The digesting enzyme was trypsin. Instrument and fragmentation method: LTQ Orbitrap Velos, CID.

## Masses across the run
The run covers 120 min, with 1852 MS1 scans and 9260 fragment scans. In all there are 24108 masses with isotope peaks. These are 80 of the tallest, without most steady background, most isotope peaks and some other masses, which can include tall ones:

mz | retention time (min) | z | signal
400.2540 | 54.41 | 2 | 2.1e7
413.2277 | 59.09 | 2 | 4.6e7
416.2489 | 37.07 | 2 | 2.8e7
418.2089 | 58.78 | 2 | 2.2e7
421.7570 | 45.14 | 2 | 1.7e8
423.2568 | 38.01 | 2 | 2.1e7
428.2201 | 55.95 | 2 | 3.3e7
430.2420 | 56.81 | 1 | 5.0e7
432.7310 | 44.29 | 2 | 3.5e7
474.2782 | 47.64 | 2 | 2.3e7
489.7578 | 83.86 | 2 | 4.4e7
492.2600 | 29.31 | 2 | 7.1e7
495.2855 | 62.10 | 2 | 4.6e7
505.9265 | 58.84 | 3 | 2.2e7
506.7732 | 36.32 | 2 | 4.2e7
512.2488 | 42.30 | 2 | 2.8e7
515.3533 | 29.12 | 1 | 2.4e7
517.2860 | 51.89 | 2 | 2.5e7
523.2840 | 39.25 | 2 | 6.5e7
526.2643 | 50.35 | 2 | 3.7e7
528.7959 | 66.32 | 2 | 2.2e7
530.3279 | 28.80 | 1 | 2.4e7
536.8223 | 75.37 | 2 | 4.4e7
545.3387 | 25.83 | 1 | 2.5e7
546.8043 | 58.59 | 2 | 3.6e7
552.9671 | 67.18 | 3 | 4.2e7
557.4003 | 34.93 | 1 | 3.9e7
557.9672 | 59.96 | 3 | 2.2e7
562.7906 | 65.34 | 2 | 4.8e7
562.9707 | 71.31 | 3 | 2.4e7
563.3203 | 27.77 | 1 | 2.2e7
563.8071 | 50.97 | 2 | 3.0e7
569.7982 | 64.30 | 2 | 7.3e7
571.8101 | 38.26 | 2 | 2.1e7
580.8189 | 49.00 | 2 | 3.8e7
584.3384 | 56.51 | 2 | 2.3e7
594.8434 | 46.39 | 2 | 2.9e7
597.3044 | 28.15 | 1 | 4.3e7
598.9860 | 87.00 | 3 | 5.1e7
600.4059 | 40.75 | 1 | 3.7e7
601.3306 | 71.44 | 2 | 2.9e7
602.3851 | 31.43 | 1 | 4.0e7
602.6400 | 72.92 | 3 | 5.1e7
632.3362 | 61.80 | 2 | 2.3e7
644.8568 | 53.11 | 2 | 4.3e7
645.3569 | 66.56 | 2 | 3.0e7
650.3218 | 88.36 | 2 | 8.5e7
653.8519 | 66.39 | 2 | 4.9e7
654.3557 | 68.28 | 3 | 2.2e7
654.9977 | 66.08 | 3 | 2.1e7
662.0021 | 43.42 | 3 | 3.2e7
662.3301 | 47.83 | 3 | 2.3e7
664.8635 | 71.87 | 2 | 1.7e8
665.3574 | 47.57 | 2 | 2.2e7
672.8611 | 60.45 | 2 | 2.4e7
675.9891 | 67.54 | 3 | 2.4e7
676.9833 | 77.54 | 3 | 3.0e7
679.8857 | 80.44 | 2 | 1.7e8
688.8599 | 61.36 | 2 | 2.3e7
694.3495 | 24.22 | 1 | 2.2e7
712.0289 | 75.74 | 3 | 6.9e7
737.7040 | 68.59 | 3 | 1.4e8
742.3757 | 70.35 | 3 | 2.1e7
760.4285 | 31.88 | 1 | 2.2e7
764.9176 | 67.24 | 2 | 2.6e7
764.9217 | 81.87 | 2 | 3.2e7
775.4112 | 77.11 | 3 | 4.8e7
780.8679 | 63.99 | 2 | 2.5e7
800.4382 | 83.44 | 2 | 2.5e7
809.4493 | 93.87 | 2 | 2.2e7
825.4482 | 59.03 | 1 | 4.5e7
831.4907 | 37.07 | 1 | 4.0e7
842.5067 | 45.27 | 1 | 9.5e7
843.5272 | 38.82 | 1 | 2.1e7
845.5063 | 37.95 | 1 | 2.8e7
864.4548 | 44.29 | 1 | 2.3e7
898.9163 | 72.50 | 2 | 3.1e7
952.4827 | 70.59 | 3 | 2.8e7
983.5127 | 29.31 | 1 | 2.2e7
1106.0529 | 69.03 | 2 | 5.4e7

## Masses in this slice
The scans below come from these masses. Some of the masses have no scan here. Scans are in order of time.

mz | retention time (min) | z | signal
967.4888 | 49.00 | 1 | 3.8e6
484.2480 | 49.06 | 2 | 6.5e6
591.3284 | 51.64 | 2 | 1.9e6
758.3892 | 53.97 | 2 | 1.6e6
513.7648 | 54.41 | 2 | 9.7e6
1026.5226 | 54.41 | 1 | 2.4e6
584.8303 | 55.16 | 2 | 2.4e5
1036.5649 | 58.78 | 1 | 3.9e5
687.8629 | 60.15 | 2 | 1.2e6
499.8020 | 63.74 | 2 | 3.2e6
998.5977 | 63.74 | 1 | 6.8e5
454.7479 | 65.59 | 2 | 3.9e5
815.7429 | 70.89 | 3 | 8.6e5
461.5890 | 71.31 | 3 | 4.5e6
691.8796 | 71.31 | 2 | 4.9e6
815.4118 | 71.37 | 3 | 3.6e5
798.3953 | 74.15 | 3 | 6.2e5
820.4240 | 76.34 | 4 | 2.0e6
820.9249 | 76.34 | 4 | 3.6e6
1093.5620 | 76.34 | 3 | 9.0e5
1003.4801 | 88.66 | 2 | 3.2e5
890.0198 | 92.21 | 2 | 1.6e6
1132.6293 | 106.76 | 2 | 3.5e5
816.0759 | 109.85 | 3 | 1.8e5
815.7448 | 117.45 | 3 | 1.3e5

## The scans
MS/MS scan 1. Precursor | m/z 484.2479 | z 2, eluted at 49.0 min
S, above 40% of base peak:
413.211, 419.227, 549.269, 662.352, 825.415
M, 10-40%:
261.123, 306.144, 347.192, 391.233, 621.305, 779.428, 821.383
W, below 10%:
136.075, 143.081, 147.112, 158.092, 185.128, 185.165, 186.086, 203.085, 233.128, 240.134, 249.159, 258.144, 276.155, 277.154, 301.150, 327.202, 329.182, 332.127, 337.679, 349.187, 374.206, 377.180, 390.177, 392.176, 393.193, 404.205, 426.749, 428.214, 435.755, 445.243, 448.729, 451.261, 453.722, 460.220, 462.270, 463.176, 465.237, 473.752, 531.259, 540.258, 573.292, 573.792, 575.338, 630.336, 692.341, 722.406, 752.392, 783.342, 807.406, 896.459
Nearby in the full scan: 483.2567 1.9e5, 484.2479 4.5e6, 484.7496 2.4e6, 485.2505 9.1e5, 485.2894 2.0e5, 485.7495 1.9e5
Ranking:
* AAYLAMAEK (0.99)
Marked peaks: 136.075: imm(Y); 143.081: b2; 147.112: y1; 185.128: int LA; 203.085: int AM; 249.159: int YL-CO; 258.144: y2-H2O; 276.155: y2; 277.154: int YL; 306.144: b3; 329.182: y3-H2O; 332.127: int MAE; 347.192: y3; 391.233: a4; 404.205: y7-H2O^2; 413.211: y7^2; 419.227: b4; 448.729: y8^2; 460.220: y4-H2O; 531.259: y5-H2O; 549.269: y5; 621.305: b6; 662.352: y6; 692.341: b7; 807.406: y7-H2O; 821.383: b8; 825.415: y7; 896.459: y8

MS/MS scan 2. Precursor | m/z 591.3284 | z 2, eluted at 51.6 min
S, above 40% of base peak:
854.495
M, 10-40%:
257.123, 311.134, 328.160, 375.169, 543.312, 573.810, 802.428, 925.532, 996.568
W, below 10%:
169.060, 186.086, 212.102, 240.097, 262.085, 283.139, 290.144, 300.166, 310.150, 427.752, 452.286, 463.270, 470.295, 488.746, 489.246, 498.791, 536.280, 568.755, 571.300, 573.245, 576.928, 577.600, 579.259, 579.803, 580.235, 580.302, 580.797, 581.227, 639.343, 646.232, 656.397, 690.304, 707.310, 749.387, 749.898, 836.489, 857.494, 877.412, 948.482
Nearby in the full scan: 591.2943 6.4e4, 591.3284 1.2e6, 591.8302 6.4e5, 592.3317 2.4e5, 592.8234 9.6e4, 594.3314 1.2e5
Ranking:
* GQAAPTLPLGEK (0.90)
Marked peaks: 169.060: b2-NH3; 186.086: b2; 240.097: b3-NH3; 257.123: b3; 300.166: a4; 310.150: b4-H2O; 311.134: b4-NH3; 328.160: b4; 427.752: y8^2; 463.270: y9^2; 498.791: y10^2; 543.312: y5; 639.343: b7; 656.397: y6; 836.489: y8-H2O; 854.495: y8; 925.532: y9; 996.568: y10

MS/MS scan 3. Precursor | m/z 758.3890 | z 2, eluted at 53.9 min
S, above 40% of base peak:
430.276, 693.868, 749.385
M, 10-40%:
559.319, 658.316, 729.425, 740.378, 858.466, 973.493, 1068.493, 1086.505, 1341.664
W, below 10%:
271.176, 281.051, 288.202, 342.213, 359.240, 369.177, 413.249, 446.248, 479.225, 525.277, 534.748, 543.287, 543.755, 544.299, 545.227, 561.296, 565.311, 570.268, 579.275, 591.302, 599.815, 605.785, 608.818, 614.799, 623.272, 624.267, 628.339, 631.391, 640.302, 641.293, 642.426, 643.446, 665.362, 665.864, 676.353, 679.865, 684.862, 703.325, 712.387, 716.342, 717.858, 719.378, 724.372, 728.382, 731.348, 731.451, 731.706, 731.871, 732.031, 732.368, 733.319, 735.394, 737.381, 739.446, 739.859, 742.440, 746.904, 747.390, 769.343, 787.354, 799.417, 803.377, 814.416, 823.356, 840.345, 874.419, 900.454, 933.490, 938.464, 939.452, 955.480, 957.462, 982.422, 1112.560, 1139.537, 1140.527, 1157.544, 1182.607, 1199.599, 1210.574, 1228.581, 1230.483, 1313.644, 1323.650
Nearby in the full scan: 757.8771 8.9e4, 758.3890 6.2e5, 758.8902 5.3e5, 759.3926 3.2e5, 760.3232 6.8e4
Ranking:
* EGLSRDEAVEAALR (0.99)
Marked peaks: 271.176: y2-NH3; 288.202: y2; 342.213: y3-NH3; 359.240: y3; 369.177: b4-H2O; 413.249: y4-NH3; 430.276: y4; 525.277: b5-H2O; 534.748: b10-H2O^2; 543.287: b5; 543.755: b10^2; 559.319: y5; 570.268: b11-H2O^2; 579.275: b11^2; 599.815: y11-H2O^2; 605.785: b12-H2O^2; 608.818: y11^2; 614.799: b12^2; 640.302: b6-H2O; 641.293: b6-NH3; 658.316: b6; 665.362: y12^2; 665.864: y12^2 iso1; 684.862: y13-H2O^2; 693.868: y13^2; 729.425: y7; 749.385: p-H2O^2; 769.343: b7-H2O; 787.354: b7; 858.466: y8; 939.452: b9-H2O; 955.480: y9-H2O; 957.462: b9; 973.493: y9; 1068.493: b10-H2O; 1086.505: b10; 1112.560: y10-NH3; 1139.537: b11-H2O; 1157.544: b11; 1199.599: y11-NH3; 1210.574: b12-H2O; 1228.581: b12; 1323.650: b13-H2O; 1341.664: b13

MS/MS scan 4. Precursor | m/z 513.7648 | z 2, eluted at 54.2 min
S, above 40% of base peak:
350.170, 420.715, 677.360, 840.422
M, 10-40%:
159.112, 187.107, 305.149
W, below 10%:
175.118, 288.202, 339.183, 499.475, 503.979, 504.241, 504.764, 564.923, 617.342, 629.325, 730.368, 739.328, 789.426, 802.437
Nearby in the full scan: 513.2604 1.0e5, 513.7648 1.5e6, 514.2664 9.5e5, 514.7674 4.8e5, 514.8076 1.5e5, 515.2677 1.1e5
Ranking:
* SVYPYQ[+0.9840]IR (0.95)
Marked peaks: 159.112: a2; 175.118: y1; 187.107: b2; 288.202: y2; 339.183: y5^2; 350.170: b3; 420.715: y6^2; 504.764: p-H2O^2; 677.360: y5; 739.328: b6; 840.422: y6

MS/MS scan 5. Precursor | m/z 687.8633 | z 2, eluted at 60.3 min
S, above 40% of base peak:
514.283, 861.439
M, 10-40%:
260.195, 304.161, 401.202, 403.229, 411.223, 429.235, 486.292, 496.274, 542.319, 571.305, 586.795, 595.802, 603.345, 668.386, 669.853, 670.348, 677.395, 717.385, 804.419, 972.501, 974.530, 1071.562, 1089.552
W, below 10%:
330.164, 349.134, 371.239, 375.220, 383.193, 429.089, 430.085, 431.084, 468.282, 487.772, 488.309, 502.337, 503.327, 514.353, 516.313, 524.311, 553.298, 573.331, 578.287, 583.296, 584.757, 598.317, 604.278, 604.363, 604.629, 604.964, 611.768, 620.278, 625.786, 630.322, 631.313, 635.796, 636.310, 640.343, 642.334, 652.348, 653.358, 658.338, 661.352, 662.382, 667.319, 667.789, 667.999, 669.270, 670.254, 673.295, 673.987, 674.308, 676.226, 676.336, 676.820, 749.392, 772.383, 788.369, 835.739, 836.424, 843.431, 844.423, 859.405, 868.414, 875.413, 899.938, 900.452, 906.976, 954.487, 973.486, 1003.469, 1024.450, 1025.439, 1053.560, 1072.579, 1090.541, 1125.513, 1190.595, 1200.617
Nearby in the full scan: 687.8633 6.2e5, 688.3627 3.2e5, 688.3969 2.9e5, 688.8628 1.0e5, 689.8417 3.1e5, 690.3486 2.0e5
Ranking:
* ALTDIGSNSLVER (0.99)
Marked peaks: 304.161: y2; 330.164: int LTD; 383.193: b4-H2O; 401.202: b4; 403.229: y3; 429.235: int SLVE; 486.292: a5; 487.772: y9^2; 496.274: b5-H2O; 514.283: b5; 516.313: y4; 553.298: b6-H2O; 571.305: b6; 586.795: y11-H2O^2; 595.802: y11^2; 603.345: y5; 652.348: y12^2; 658.338: b7; 717.385: y6; 772.383: b8; 804.419: y7; 843.431: y8-H2O; 844.423: y8-NH3; 859.405: b9; 861.439: y8; 954.487: b10-H2O; 972.501: b10; 974.530: y9; 1053.560: b11-H2O; 1071.562: b11; 1089.552: y10; 1190.595: y11; 1200.617: b12

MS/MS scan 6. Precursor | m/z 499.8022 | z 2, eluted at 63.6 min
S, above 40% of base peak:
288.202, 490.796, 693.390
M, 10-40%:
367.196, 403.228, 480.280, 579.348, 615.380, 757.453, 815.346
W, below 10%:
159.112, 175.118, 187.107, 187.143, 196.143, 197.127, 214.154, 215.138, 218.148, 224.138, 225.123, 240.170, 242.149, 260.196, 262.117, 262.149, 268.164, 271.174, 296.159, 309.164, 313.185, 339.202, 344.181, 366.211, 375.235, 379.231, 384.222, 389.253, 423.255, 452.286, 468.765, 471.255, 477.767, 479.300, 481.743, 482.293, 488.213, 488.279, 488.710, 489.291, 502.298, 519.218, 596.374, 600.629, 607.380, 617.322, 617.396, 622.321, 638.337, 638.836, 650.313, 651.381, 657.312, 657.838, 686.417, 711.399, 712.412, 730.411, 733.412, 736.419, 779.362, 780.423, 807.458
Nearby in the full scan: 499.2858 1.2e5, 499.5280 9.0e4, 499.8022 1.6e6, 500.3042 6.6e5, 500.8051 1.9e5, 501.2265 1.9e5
Ranking:
* QLAAIVDIR (0.99)
Marked peaks: 175.118: y1; 214.154: a2; 224.138: b2-H2O; 225.123: b2-NH3; 242.149: b2; 271.174: y2-NH3; 288.202: y2; 296.159: b3-NH3; 313.185: b3; 366.211: b4-H2O; 367.196: b4-NH3; 379.231: y7^2; 384.222: b4; 403.228: y3; 479.300: b5-H2O; 480.280: b5-NH3; 490.796: p-H2O^2; 502.298: y4; 579.348: b6-NH3; 596.374: b6; 615.380: y5; 686.417: y6; 693.390: b7-H2O; 711.399: b7; 757.453: y7; 807.458: b8-NH3

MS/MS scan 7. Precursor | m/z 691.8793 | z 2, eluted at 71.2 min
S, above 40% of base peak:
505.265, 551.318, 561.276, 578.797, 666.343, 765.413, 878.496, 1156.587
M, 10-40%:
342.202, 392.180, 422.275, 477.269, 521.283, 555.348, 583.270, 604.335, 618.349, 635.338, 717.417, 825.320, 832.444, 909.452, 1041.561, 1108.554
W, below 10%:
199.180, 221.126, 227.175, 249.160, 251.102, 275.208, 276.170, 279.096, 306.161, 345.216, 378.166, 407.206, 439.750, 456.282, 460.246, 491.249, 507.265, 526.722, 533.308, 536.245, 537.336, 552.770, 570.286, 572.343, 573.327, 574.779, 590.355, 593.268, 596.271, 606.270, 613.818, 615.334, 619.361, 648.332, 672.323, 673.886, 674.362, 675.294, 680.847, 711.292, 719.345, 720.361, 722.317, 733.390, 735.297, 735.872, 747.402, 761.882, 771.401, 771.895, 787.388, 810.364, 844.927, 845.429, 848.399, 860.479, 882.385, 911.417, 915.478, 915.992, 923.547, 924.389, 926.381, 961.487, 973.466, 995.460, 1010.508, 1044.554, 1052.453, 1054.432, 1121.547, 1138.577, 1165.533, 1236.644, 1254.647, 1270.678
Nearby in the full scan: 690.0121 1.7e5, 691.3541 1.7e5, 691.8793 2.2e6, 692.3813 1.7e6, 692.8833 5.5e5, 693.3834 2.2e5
Ranking:
* IIDYLVDEFKK (0.99)
Marked peaks: 199.180: a2; 227.175: b2; 251.102: int DY-CO; 275.208: y2; 276.170: int FK; 279.096: int DY; 342.202: b3; 392.180: int IDY; 422.275: y3; 439.750: y7^2; 477.269: a4; 491.249: int DYLV; 505.265: b4; 521.283: y8^2; 533.308: y4-H2O; 551.318: y4; 570.286: y9-NH3^2; 578.797: y9^2; 590.355: a5; 618.349: b5; 635.338: y10^2; 648.332: y5-H2O; 666.343: y5; 717.417: b6; 747.402: y6-H2O; 765.413: y6; 832.444: b7; 860.479: y7-H2O; 878.496: y7; 961.487: b8; 1041.561: y8; 1108.554: b9; 1138.577: y9-H2O; 1156.587: y9; 1236.644: b10

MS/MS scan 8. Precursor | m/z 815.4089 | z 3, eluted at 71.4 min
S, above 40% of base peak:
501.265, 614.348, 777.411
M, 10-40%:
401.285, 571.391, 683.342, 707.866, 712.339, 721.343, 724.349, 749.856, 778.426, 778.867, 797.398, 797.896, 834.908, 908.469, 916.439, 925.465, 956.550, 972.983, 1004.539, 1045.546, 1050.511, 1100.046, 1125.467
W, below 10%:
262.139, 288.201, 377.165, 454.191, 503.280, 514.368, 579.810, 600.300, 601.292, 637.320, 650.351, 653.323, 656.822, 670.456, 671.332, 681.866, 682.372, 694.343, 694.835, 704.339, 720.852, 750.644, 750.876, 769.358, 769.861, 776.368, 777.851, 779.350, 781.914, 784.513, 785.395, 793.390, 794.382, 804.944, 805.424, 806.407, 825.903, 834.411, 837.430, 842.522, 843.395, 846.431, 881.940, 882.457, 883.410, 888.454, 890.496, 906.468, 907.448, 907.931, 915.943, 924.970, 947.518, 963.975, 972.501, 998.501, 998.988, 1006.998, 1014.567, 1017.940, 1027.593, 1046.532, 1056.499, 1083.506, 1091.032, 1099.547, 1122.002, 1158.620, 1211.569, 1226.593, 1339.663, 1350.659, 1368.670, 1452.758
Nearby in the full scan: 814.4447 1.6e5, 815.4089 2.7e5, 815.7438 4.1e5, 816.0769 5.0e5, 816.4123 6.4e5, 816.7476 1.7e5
Ranking:
* VFVSYSAEAEKTQGGLYIPDAAK (0.90)
Marked peaks: 501.265: y5; 614.348: y6; 656.822: b12^2; 683.342: b6; 712.339: b13-NH3^2; 720.852: b13^2; 769.358: b15-NH3^2; 769.861: b15-NH3^2 iso1; 777.411: y7; 825.903: b16-NH3^2; 834.411: b16^2; 837.430: y16-NH3^2; 883.410: b8; 890.496: y8; 915.943: b17^2; 924.970: y18^2; 947.518: y9; 963.975: b18-NH3^2; 972.501: b18^2; 1004.539: y10; 1083.506: b10; 1091.032: y21-NH3^2; 1099.547: y21^2

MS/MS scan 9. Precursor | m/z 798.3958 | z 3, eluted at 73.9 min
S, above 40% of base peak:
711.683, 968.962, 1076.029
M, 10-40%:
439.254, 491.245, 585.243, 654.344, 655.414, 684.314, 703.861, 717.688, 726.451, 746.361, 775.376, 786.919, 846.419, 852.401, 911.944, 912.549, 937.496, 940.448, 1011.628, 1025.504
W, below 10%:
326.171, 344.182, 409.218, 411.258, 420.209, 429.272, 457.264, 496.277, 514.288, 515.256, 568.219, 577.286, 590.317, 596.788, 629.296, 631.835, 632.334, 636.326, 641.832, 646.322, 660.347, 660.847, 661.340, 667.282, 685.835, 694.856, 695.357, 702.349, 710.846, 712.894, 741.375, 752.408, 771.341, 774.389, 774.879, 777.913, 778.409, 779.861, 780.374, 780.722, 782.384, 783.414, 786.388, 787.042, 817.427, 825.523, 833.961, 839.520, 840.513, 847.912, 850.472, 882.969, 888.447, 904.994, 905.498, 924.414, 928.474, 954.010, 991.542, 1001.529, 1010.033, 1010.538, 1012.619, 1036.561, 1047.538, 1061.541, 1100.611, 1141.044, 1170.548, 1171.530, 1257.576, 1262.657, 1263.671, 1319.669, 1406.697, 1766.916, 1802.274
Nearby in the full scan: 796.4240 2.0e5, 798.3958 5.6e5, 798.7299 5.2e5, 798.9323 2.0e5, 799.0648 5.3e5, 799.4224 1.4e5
Ranking:
* IETLGGMVTAEVYPDASNRVDR (0.99)
Marked peaks: 326.171: b3-H2O; 344.182: b3; 409.218: y7^2; 429.272: a4; 439.254: b4-H2O; 457.264: b4; 496.277: b5-H2O; 514.288: b5; 515.256: y9^2; 596.788: y10^2; 646.322: y11^2; 702.349: b7; 710.846: y12^2; 717.688: y20^3; 746.361: y13^2; 783.414: b8-H2O; 817.427: y7; 846.419: y15^2; 911.944: y16^2; 940.448: y17^2; 968.962: y18^2; 1025.504: y19^2; 1076.029: y20^2

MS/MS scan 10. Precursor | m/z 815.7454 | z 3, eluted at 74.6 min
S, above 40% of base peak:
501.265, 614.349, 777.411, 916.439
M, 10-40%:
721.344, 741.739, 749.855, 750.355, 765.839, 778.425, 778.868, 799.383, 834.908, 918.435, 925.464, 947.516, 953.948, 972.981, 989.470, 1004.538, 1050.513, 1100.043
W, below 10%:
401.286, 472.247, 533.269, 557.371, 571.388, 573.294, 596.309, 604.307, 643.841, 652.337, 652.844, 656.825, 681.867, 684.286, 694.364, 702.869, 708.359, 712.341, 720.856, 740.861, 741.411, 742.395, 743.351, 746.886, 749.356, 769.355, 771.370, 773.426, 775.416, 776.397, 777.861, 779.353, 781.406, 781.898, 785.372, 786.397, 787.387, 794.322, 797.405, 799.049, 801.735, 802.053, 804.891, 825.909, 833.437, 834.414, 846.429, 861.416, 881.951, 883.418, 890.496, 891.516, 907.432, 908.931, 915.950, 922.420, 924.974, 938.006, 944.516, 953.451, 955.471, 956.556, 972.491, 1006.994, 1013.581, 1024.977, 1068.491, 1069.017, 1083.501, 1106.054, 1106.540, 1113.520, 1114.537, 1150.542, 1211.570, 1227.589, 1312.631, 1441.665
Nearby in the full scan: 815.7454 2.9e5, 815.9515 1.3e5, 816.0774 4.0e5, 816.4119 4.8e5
Against scan 8, this peptide measures about 1.01 Da heavier. The peaks in common include scan 8's b10, b12^2, y5, y6, y7, y8, y9 and y10. Shifted by that mass, divided by the ion's charge: scan 8's b13^2 to 721.344, b16^2 to 834.908, b17^2 to 916.439, y18^2 to 925.464, y21^2 to 1100.043.
Ranking:
* VFVSYSAEAEKTQ[+0.9840]GGLYIPDAAK (0.99)
Marked peaks: 501.265: y5; 596.309: b5; 614.349: y6; 656.825: b12^2; 681.867: y13^2; 712.341: b13-H2O^2; 721.344: b13^2; 749.855: b14^2; 750.355: b14^2 iso1; 769.355: b15-H2O^2; 777.411: y7; 781.898: y15^2; 825.909: b16-H2O^2; 834.908: b16^2; 846.429: y16^2; 881.951: y17^2; 883.418: b8; 890.496: y8; 907.432: b17-H2O^2; 916.439: b17^2; 925.464: y18^2; 947.516: y9; 972.981: b18^2; 1004.538: y10; 1006.994: y19^2; 1050.513: y20^2; 1083.501: b10; 1100.043: y21^2; 1114.537: b21^2; 1312.631: b12; 1441.665: b13

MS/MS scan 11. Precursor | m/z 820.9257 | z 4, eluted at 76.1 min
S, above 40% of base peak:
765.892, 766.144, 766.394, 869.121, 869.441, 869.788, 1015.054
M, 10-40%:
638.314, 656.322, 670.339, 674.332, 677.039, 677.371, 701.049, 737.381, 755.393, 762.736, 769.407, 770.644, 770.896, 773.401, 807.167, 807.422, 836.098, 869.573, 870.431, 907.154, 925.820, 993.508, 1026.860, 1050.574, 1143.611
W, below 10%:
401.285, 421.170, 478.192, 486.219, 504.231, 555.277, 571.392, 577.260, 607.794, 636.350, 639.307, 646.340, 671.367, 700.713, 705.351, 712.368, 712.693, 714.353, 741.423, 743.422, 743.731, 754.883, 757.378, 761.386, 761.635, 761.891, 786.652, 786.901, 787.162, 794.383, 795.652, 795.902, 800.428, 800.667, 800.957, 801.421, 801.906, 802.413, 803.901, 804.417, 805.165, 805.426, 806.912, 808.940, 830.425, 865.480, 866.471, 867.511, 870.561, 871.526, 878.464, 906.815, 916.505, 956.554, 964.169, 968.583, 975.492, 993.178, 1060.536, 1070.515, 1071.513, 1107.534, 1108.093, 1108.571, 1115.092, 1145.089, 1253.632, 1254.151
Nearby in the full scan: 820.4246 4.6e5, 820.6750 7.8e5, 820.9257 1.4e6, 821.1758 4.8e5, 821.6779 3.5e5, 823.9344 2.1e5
Ranking:
* VTTSDGIVGYGEAPTTLMTLPVKESAEEVKR isolated at M+2 (0.99)
Marked peaks: 421.170: int YGEA; 486.219: b5-H2O; 504.231: b5; 636.350: y11^2; 646.340: a7; 656.322: b7-H2O; 674.332: b7; 677.039: y18^3; 677.371: y18^3 iso1; 700.713: y19^3; 701.049: y19^3 iso1; 743.422: y13^2; 743.731: y20^3; 755.393: b8-H2O; 762.736: y21^3; 773.401: b8; 800.428: y7-H2O; 808.940: y14^2; 830.425: b9; 836.098: y23^3; 865.480: y15^2; 869.121: y24^3; 906.815: y25^3; 907.154: y25^3 iso1; 925.820: y26^3; 964.169: y27^3; 993.178: y28^3; 993.508: y28^3 iso1; 1015.054: y18^2; 1026.860: y29^3; 1050.574: y19^2; 1060.536: y30^3; 1115.092: y20^2; 1143.611: y21^2; 1253.632: y23^2

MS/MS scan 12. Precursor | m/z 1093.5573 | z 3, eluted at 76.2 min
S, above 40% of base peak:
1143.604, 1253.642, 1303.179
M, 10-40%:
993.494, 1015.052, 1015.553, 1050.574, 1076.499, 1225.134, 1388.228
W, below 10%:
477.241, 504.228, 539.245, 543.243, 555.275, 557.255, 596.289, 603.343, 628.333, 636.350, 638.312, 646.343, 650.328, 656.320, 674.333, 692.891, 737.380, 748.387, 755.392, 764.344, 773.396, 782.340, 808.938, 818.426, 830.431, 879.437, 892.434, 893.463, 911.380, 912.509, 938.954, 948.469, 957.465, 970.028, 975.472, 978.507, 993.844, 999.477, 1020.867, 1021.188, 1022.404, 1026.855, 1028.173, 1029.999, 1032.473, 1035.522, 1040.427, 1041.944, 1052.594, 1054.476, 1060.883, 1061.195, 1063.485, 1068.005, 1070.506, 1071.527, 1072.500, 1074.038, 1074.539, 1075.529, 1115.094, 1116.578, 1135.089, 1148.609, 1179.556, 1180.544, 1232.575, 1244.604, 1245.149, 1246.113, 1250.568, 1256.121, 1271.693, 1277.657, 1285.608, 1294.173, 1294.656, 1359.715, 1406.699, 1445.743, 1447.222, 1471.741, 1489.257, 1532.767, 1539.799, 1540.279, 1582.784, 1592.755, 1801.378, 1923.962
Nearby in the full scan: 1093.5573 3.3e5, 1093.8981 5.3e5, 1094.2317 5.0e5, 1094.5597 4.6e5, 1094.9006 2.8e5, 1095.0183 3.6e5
Ranking:
* VTTSDGIVGYGEAPTTLMTLPVKESAEEVKR (0.99)
Marked peaks: 504.228: b5; 543.243: b6-H2O; 636.350: y11^2; 646.343: a7; 656.320: b7-H2O; 674.333: b7; 692.891: y12^2; 755.392: b8-H2O; 773.396: b8; 808.938: y14^2; 818.426: y7; 830.431: b9; 975.472: b10-H2O; 993.494: b10; 1015.052: y18^2; 1015.553: y18^2 iso1; 1026.855: y29^3; 1050.574: y19^2; 1115.094: y20^2; 1135.089: y21-NH3^2; 1143.604: y21^2; 1179.556: b12; 1225.134: y22^2; 1232.575: b13-H2O; 1253.642: y23^2; 1271.693: y11; 1294.173: y24-H2O^2; 1294.656: y24-NH3^2; 1303.179: y24^2; 1359.715: y25^2; 1388.228: y26^2; 1445.743: y27^2; 1489.257: y28^2; 1539.799: y29^2

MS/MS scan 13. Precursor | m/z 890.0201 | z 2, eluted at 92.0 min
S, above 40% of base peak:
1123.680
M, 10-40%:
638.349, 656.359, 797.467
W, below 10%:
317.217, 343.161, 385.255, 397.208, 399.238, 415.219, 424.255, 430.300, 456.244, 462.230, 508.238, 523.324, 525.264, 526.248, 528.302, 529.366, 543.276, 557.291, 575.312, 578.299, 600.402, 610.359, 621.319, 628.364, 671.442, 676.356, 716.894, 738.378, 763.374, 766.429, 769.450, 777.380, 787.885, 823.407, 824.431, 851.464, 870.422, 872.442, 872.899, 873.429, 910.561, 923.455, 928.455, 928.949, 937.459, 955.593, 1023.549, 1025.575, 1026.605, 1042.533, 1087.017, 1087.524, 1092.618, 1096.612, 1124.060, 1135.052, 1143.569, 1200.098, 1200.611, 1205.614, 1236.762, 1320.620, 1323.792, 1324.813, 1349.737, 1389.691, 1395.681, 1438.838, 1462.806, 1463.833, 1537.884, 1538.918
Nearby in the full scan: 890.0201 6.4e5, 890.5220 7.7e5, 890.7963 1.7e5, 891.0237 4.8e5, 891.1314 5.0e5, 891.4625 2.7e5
Ranking:
* IQVDSIPAGNIAAVIGLK (0.99)
Marked peaks: 317.217: y3; 343.161: int QVD; 415.219: int VDSI; 430.300: y4; 456.244: b4; 525.264: b5-H2O; 526.248: b5-NH3; 529.366: y5; 543.276: b5; 600.402: y6; 628.364: a6; 638.349: b6-H2O; 656.359: b6; 671.442: y7; 769.450: y16^2; 955.593: y10; 1123.680: y12; 1236.762: y13; 1323.792: y14; 1349.737: b14; 1462.806: b15; 1537.884: y16

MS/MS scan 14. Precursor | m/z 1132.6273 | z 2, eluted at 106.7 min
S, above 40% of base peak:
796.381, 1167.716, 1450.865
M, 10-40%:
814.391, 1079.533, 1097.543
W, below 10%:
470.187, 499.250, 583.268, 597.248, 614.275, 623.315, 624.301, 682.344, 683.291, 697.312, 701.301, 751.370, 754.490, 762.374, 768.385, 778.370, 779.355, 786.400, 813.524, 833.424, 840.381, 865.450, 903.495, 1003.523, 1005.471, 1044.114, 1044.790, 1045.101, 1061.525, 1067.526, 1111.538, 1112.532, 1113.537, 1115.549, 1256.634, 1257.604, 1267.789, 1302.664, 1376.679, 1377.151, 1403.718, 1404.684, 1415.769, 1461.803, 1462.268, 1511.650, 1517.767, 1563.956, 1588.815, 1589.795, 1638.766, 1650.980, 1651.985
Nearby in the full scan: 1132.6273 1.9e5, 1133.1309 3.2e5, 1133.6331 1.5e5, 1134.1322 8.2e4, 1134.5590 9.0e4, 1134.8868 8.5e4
Ranking:
* DGDINVSIPSVPGSIPLVILMK (0.60)
Marked peaks: 597.248: b6-NH3; 614.275: b6; 683.291: b7-H2O; 701.301: b7; 786.400: a8; 796.381: b8-H2O; 813.524: y7; 814.391: b8; 1079.533: b11-H2O; 1097.543: b11; 1167.716: y11; 1450.865: y14; 1563.956: y15; 1650.980: y16; 1651.985: y16 iso1

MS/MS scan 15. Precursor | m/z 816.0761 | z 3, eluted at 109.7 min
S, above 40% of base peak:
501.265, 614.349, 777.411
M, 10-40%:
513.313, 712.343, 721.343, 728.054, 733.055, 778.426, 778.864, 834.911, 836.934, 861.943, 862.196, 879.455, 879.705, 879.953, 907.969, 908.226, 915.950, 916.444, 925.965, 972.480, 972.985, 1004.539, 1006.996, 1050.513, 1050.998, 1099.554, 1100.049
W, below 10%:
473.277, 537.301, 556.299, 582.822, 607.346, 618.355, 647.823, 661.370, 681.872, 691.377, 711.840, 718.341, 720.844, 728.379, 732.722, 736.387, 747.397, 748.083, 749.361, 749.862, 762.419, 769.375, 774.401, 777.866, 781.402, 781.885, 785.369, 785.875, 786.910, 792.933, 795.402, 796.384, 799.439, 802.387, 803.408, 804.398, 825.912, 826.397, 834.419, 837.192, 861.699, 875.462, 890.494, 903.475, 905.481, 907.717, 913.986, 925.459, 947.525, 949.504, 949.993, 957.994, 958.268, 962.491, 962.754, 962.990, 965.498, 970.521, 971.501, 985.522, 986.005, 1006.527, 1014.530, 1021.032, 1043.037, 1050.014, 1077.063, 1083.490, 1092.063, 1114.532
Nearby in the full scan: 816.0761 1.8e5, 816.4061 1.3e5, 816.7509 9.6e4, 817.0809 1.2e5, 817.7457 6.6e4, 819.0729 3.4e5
Ranking:
* VFVSYSAEAEKTQ[+0.9840]GGLYIPDAAK isolated at M+1 (0.90)
Marked peaks: 501.265: y5; 614.349: y6; 647.823: b12-H2O^2; 681.872: y13^2; 712.343: b13-H2O^2; 721.343: b13^2; 749.862: b14^2; 769.375: b15-H2O^2; 777.411: y7; 825.912: b16-H2O^2; 826.397: b16-NH3^2; 834.911: b16^2; 890.494: y8; 916.444: b17^2; 925.459: y18^2; 925.965: y18^2 iso1; 947.525: y9; 972.985: b18^2; 1004.539: y10; 1006.996: y19^2; 1050.513: y20^2; 1083.490: b10; 1100.049: y21^2; 1114.532: b21^2

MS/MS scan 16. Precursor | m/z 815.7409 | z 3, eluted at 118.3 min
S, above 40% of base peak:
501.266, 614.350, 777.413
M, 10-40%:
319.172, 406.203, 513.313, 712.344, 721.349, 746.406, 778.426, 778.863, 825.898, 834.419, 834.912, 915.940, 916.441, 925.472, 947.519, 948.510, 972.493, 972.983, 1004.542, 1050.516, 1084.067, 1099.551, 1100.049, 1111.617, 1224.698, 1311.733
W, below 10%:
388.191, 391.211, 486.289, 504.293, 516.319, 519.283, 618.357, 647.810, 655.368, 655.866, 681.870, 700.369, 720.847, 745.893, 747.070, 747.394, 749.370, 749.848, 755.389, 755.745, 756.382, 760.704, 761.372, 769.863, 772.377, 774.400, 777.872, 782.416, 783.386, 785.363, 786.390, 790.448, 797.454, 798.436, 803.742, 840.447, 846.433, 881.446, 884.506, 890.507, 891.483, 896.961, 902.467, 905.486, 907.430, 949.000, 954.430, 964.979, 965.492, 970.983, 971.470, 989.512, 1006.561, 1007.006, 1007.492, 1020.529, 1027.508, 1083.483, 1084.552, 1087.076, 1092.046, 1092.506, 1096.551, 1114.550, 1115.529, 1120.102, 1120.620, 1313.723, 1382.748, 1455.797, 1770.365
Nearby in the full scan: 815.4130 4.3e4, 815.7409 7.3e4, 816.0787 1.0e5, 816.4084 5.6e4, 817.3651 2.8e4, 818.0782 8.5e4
Same precursor as scan 10, but 44 min later. Shared peaks include that scan's y9, y10, y13^2, y16^2, y18^2, y19^2, y20^2 and y21^2.
Ranking:
* VFVSYSAEAEKTQ[+0.9840]GGLYIPDAAK (0.95)
Marked peaks: 501.266: y5; 614.350: y6; 647.810: b12-H2O^2; 681.870: y13^2; 712.344: b13-H2O^2; 721.349: b13^2; 749.848: b14^2; 769.863: b15-NH3^2; 777.413: y7; 825.898: b16-H2O^2; 834.912: b16^2; 846.433: y16^2; 890.507: y8; 907.430: b17-H2O^2; 916.441: b17^2; 925.472: y18^2; 947.519: y9; 972.983: b18^2; 1004.542: y10; 1007.006: y19^2; 1050.516: y20^2; 1083.483: b10; 1100.049: y21^2; 1114.550: b21^2

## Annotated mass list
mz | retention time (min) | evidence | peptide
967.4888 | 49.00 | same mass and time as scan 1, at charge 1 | AAYLAMAEK
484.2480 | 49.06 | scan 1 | AAYLAMAEK
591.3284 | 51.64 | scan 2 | GQAAPTLPLGEK
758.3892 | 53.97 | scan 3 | EGLSRDEAVEAALR
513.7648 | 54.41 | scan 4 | SVYPYQ[+0.9840]IR
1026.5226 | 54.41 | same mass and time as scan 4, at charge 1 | SVYPYQ[+0.9840]IR
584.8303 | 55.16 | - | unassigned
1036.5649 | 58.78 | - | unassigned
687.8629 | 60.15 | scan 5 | ALTDIGSNSLVER
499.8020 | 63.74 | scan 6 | QLAAIVDIR
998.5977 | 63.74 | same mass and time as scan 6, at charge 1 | QLAAIVDIR
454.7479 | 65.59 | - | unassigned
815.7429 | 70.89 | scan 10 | VFVSYSAEAEKTQ[+0.9840]GGLYIPDAAK
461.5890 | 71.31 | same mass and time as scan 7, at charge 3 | IIDYLVDEFKK
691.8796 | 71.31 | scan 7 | IIDYLVDEFKK
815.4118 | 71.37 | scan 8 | VFVSYSAEAEKTQGGLYIPDAAK
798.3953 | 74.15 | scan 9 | IETLGGMVTAEVYPDASNRVDR
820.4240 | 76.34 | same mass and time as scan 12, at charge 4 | VTTSDGIVGYGEAPTTLMTLPVKESAEEVKR
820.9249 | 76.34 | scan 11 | VTTSDGIVGYGEAPTTLMTLPVKESAEEVKR isolated at M+2
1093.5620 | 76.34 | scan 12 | VTTSDGIVGYGEAPTTLMTLPVKESAEEVKR
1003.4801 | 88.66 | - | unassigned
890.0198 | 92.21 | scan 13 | IQVDSIPAGNIAAVIGLK
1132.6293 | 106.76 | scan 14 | DGDINVSIPSVPGSIPLVILMK (uncertain)
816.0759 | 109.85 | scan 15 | VFVSYSAEAEKTQ[+0.9840]GGLYIPDAAK isolated at M+1
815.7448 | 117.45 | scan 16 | VFVSYSAEAEKTQ[+0.9840]GGLYIPDAAK